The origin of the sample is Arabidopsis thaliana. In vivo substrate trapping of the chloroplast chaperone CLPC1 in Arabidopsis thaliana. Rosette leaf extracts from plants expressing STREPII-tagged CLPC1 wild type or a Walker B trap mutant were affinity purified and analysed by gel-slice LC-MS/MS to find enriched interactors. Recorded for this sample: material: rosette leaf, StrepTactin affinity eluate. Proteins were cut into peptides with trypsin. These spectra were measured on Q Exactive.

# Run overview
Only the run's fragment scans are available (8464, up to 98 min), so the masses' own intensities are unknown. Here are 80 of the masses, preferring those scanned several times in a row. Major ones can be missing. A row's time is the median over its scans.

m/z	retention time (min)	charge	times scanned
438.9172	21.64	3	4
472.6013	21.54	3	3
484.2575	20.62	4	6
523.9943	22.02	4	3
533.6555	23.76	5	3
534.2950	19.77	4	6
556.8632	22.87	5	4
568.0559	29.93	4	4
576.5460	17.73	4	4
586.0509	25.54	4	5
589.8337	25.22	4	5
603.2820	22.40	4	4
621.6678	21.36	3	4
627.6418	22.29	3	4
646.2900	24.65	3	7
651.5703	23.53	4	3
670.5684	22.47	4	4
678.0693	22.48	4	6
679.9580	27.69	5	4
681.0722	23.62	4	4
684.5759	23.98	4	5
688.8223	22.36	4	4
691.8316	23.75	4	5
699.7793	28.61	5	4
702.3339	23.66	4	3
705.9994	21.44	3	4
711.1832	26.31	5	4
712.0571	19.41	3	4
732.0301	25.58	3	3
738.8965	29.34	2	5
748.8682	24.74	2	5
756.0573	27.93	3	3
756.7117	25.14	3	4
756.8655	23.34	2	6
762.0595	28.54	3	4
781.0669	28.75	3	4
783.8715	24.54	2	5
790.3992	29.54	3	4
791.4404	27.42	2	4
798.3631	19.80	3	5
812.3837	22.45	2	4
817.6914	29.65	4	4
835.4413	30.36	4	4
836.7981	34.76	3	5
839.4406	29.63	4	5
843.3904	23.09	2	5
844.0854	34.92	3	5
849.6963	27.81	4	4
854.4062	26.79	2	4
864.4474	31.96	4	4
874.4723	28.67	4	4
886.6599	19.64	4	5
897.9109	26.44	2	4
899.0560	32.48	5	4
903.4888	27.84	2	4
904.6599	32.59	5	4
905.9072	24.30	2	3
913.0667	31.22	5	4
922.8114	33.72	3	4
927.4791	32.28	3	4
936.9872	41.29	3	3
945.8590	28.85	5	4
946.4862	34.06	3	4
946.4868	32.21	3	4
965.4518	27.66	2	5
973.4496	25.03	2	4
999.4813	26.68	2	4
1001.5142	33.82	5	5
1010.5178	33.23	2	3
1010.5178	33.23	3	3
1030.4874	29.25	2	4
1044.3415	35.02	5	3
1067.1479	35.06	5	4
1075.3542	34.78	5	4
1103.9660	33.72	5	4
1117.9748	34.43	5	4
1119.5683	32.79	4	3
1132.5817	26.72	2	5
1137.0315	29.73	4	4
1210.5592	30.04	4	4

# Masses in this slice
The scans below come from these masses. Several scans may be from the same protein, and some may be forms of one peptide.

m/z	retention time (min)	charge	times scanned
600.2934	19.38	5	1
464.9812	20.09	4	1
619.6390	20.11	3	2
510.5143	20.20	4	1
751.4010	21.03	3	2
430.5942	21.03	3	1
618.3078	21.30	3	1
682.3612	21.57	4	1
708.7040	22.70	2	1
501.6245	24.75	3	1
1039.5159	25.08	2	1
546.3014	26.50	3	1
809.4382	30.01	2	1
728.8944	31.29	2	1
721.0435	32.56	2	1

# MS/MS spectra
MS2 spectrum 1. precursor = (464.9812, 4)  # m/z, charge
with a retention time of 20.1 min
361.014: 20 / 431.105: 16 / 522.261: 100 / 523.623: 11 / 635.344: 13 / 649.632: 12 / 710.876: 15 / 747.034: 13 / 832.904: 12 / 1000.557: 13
Ions assigned: 522.261 is y4; 635.344 is y5; 710.876 is y12^2; 832.904 is b15-H2O^2
Ranking:
- SDSFEEKDGVKLPSYR, toss-up

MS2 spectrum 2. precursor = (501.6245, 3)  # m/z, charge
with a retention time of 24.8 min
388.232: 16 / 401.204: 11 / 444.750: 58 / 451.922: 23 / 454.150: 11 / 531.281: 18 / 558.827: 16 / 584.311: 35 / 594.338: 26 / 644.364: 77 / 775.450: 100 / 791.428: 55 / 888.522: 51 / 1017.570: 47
Ions assigned: 388.232 is y6^2; 401.204 is internal TAVE; 558.827 is y9^2; 594.338 is y10^2; 775.450 is y6; 888.522 is y7; 1017.570 is y8
Ranking:
- LTTAVELPKDFIR, very likely

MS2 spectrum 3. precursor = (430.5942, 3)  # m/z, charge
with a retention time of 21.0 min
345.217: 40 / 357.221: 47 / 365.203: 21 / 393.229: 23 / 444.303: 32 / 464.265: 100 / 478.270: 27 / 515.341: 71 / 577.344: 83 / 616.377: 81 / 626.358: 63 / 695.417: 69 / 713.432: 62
Ions assigned: 357.221 is y7^2; 393.229 is b4; 464.265 is b5; 577.344 is b6; 616.377 is y6; 695.417 is y7-H2O; 713.432 is y7
Ranking:
- VHGVAIPTAVGIR, very likely

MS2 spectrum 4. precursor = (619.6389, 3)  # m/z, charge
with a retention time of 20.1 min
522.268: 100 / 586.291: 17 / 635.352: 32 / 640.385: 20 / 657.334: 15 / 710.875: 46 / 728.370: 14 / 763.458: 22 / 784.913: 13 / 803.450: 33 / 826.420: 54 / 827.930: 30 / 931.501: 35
Ions assigned: 522.268 is y4; 635.352 is y5; 710.875 is y12^2; 827.930 is y14^2
Ranking:
- SDSFEEKDGVKLPSYR, very likely

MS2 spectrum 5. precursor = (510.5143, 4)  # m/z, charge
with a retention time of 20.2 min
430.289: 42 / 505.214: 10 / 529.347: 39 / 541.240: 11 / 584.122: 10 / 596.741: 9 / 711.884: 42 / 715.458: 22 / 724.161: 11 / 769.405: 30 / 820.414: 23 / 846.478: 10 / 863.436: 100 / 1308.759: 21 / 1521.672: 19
Ions assigned: 529.347 is y5; 711.884 is y13^2; 715.458 is y7; 769.405 is y14^2; 846.478 is y8; 863.436 is y16^2
Ranking:
- IAESTDGRPHEMSVVAALR, very likely

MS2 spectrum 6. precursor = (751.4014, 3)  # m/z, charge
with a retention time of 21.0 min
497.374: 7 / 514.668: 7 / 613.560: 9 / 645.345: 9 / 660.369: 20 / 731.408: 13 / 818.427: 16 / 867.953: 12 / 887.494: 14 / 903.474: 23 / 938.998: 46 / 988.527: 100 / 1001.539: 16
Ions assigned: 645.345 is y11^2; 660.369 is y6; 818.427 is y14^2; 867.953 is y15^2; 903.474 is y16^2; 938.998 is y17^2; 988.527 is y18^2
Ranking:
- YIVAAVAQFEKDKENDVGKK, very likely

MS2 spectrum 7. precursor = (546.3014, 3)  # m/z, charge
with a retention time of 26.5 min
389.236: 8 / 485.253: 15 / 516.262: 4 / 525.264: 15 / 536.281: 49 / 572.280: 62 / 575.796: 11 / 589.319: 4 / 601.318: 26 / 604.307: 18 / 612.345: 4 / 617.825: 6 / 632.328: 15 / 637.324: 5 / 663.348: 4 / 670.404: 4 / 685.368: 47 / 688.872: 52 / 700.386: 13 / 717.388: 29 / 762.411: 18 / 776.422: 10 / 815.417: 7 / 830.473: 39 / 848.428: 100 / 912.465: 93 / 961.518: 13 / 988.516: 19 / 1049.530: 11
Ions assigned: 389.236 is y3; 516.262 is y9-H2O^2; 525.264 is y9^2; 575.796 is y10^2; 601.318 is y5; 632.328 is y11^2; 688.872 is y12^2; 700.386 is y6; 762.411 is y13^2; 815.417 is y7; 912.465 is y8; 1049.530 is y9
Ranking:
- LFLLTHPDVPDIEK, near certain

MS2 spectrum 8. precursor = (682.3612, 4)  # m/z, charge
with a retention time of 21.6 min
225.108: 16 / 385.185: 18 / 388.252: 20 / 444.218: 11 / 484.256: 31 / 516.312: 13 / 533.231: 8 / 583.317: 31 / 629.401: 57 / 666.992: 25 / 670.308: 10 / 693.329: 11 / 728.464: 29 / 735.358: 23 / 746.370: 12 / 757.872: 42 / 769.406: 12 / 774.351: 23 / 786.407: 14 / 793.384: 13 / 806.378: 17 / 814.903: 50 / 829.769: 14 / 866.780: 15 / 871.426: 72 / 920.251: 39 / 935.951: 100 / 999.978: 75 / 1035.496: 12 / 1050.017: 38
Ions assigned: 388.252 is y3; 444.218 is b7^2; 516.312 is y4; 629.401 is y5; 666.992 is b17^3; 728.464 is y6; 757.872 is b13^2; 774.351 is b6; 871.426 is b15^2; 935.951 is b16^2; 999.978 is b17^2
Ranking:
- LQEHEHIAGERDVLNEQVLQLQK, very likely

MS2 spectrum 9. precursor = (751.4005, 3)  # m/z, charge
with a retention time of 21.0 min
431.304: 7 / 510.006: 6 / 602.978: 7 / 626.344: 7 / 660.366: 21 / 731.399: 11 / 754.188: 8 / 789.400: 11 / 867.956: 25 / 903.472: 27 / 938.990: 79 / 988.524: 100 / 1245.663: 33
The same precursor as scan 6 and at about the same time. The peaks in common include that scan's y6, y15^2, y16^2, y17^2 and y18^2.
Ions assigned: 660.366 is y6; 867.956 is y15^2; 903.472 is y16^2; 938.990 is y17^2; 988.524 is y18^2
Ranking:
- YIVAAVAQFEKDKENDVGKK, very likely

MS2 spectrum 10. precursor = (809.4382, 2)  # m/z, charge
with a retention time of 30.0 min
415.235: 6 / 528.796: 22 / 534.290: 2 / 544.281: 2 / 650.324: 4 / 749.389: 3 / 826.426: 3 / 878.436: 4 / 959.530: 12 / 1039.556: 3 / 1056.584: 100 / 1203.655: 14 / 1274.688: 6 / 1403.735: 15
Ions assigned: 528.796 is y10^2; 544.281 is b5-H2O; 650.324 is y6; 749.389 is y7; 959.530 is y9; 1039.556 is y10-NH3; 1056.584 is y10; 1203.655 is y11; 1274.688 is y12; 1403.735 is y13
Ranking:
- TIEAFPPIVFAGEAR, near certain

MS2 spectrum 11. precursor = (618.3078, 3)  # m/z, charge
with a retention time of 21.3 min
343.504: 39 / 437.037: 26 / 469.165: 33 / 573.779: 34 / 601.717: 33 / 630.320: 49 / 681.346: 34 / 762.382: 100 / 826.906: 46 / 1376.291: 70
Ions assigned: 573.779 is y9^2; 630.320 is y10^2; 762.382 is y12^2; 826.906 is y13^2
Ranking:
- SLEYTIYDKELHDAR, very likely

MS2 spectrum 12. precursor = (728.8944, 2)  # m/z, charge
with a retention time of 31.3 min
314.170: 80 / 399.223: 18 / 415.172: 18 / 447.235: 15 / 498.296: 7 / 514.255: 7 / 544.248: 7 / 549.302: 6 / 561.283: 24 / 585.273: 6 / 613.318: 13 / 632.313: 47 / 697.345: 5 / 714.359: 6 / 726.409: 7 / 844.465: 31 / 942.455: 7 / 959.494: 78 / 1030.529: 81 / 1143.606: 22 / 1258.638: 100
Ions assigned: 314.170 is b3; 399.223 is internal VDLA; 415.172 is internal NNW; 447.235 is y3; 498.296 is b5; 544.248 is y4-NH3; 561.283 is y4; 613.318 is b6; 632.313 is y5; 714.359 is y6-NH3; 726.409 is b7; 844.465 is y7; 942.455 is y8-NH3; 959.494 is y8; 1030.529 is y9; 1143.606 is y10; 1258.638 is y11
Ranking:
- VVDLADIVANNWK, near certain

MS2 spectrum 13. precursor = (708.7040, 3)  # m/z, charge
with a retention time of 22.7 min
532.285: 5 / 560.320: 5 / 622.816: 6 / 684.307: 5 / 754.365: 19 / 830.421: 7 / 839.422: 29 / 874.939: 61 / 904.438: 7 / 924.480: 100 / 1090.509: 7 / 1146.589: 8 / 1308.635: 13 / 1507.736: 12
Compared with scan 9, this peptide measures about 128.09 Da lighter. Shifted by that mass, divided by the ion's charge: scan 9's y16^2 to 839.422 (y15^2 here), y17^2 to 874.939 (y16^2 here), y18^2 to 924.480 (y17^2 here).
Ions assigned: 754.365 is y13^2; 830.421 is y15-H2O^2; 839.422 is y15^2; 874.939 is y16^2; 904.438 is y8; 924.480 is y17^2; 1308.635 is y11; 1507.736 is y13
Ranking:
- YIVAAVAQFEKDKENDVGK, very likely

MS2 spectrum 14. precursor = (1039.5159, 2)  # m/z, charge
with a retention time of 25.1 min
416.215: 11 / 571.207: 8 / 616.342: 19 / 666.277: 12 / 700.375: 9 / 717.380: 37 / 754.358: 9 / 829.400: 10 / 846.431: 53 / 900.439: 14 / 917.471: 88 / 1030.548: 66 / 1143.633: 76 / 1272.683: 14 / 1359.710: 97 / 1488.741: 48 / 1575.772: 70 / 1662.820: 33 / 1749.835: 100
Ions assigned: 416.215 is b4; 616.342 is y5; 700.375 is y6-NH3; 717.380 is y6; 829.400 is y7-NH3; 846.431 is y7; 900.439 is y8-NH3; 917.471 is y8; 1030.548 is y9; 1143.633 is y10; 1272.683 is y11; 1359.710 is y12; 1488.741 is y13; 1575.772 is y14; 1662.820 is y15; 1749.835 is y16
Ranking:
- SLQSSSESELLAETNNQLK, near certain

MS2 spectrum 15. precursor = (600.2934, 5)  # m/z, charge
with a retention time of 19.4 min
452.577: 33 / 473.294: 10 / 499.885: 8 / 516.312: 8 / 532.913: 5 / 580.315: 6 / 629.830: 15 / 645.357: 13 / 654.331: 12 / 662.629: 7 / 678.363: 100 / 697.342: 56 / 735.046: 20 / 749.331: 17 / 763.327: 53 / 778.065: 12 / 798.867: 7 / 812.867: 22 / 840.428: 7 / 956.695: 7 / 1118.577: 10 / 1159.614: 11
Ions assigned: 452.577 is y11^3; 516.312 is y4; 629.830 is y10^2; 645.357 is y5; 678.363 is y11^2; 763.327 is b14-H2O^2; 812.867 is b15-H2O^2; 1159.614 is y9
Ranking:
- EAFDAKDDAEKADHVPVEEQKEVIER, toss-up

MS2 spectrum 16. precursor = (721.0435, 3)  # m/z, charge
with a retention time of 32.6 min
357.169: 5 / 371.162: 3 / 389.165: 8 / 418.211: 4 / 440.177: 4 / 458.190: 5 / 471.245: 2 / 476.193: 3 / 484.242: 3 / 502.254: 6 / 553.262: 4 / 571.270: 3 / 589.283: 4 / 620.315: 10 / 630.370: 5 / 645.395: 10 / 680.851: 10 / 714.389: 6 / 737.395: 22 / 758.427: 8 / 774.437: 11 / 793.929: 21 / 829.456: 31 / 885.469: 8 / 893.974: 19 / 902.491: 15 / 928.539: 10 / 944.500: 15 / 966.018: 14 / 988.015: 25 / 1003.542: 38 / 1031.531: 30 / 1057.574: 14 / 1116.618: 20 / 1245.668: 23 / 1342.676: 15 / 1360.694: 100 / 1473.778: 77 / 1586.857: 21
Ions assigned: 389.165 is internal STEA; 471.245 is internal LIDE; 645.395 is y5; 680.851 is y11^2; 737.395 is y12^2; 774.437 is y6; 793.929 is y13^2; 829.456 is y14^2; 885.469 is y7-NH3; 893.974 is y15^2; 902.491 is y7; 944.500 is y16^2; 988.015 is y17^2; 1003.542 is y8; 1031.531 is y18^2; 1116.618 is y9; 1245.668 is y10; 1342.676 is y11-H2O; 1360.694 is y11; 1473.778 is y12; 1586.857 is y13
Ranking:
- VSSTEALIDELTQELEQKK, near certain

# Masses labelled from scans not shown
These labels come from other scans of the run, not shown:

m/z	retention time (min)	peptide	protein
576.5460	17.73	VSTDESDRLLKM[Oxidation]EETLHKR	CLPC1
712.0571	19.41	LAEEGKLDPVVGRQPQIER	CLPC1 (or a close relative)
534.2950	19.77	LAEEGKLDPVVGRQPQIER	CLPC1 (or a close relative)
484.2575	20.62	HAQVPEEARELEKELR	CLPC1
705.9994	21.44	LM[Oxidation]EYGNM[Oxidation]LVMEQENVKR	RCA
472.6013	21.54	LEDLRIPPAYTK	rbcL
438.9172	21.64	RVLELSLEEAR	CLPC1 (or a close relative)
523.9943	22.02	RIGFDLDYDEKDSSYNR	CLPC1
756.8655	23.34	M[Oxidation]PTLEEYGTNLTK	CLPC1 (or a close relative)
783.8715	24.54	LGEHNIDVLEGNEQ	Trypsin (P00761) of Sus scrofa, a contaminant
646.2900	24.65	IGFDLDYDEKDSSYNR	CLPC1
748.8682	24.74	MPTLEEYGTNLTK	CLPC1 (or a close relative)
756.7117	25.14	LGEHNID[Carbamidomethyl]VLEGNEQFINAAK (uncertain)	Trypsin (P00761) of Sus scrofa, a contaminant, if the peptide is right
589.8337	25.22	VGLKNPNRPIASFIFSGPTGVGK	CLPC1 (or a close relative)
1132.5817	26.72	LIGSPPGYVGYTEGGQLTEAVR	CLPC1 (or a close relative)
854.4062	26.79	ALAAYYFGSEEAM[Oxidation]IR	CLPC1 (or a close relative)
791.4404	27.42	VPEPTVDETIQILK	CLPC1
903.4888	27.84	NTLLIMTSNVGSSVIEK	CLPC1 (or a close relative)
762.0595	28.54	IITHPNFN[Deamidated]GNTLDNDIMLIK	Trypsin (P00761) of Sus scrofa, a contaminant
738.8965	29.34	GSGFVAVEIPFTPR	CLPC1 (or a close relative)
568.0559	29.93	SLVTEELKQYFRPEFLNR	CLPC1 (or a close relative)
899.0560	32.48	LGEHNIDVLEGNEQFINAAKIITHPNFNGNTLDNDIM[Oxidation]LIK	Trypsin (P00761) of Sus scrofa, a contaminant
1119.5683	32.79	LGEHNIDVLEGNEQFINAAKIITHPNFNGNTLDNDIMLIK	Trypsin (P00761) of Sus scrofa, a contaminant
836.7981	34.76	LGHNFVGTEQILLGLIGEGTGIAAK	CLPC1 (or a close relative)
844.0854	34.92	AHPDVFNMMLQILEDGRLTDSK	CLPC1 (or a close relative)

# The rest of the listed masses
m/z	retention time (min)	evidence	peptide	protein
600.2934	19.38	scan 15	EAFDAKDDAEKADHVPVEEQKEVIER (uncertain)	WIT1/2 N-terminal helical bundle domain-containing protein (A0A178VW20), if the peptide is right
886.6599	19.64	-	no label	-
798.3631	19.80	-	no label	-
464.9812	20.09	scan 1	SDSFEEKDGVKLPSYR (uncertain)	Phospho-2-dehydro-3-deoxyheptonate aldolase (Q9SK84), if the peptide is right
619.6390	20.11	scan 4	SDSFEEKDGVKLPSYR	Phospho-2-dehydro-3-deoxyheptonate aldolase (Q9SK84)
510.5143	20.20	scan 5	IAESTDGRPHEMSVVAALR	Metal ion-binding protein (F4IX22)
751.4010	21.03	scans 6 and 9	YIVAAVAQFEKDKENDVGKK	At3g28290
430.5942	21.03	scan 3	VHGVAIPTAVGIR	Metal ion-binding protein (F4IX22)
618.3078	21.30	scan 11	SLEYTIYDKELHDAR	SMC3
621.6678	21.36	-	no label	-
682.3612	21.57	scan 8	LQEHEHIAGERDVLNEQVLQLQK	WIT1/2 N-terminal helical bundle domain-containing protein (A0A178VW20)
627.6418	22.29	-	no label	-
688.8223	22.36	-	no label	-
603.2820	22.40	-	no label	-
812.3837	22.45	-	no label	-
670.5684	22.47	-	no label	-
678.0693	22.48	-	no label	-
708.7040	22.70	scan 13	YIVAAVAQFEKDKENDVGK	At3g28290
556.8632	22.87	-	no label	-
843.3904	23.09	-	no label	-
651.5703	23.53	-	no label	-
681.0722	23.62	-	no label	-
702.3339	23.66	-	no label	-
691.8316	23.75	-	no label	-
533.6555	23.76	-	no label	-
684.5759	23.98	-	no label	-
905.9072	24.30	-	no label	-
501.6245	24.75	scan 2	LTTAVELPKDFIR	CCR4-NOT transcription complex subunit 11 (A0A654G253)
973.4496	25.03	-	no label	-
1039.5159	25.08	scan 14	SLQSSSESELLAETNNQLK	WIT1/2 N-terminal helical bundle domain-containing protein (A0A178VW20)
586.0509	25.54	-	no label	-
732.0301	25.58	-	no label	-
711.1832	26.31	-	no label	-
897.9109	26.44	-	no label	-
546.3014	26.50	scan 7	LFLLTHPDVPDIEK	RPN7
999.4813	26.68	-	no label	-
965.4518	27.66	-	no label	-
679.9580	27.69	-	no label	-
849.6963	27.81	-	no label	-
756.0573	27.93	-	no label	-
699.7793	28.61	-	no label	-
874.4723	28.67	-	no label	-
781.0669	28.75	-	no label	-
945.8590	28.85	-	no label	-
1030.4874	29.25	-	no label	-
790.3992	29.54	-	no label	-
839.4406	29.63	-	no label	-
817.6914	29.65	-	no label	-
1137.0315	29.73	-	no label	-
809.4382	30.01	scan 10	TIEAFPPIVFAGEAR	Phospho-2-dehydro-3-deoxyheptonate aldolase (Q9SK84)
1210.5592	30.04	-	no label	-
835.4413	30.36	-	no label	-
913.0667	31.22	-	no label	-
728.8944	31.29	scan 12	VVDLADIVANNWK	GAPA1 (or a close relative)
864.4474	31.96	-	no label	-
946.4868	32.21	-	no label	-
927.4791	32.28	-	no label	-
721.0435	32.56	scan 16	VSSTEALIDELTQELEQKK	WIT1/2 N-terminal helical bundle domain-containing protein (A0A178VW20)
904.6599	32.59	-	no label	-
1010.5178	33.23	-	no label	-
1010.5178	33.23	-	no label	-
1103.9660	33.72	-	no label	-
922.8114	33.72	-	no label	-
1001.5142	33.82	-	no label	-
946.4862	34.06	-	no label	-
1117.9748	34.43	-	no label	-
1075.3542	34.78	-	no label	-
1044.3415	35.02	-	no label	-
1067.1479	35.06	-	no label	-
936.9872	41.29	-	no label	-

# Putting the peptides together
- Scans 3 and 5: 2 peptides of Metal ion-binding protein (At3g62010, F4IX22). These scans cover residues 56-68 and 418-436 of its 1254 residues.
- Scans 4 and 10: 2 peptides of Phospho-2-dehydro-3-deoxyheptonate aldolase (At1g22410, Q9SK84). These scans cover residues 103-117 and 188-203 of its 527 residues. Scan 1 may belong here too.
- Scans 6, 9 and 13: 2 peptides of UPF0496 protein At3g28290 (At3g28290, P0DI78). These scans cover residues 128-147 of its 385 residues.
- Scans 8, 14 and 16: 3 peptides of WIT1/2 N-terminal helical bundle domain-containing protein (AXX17_At2g28560, A0A178VW20). These scans cover residues 308-326, 885-903 and 1169-1191 of its 1333 residues. Scan 15 may belong here too.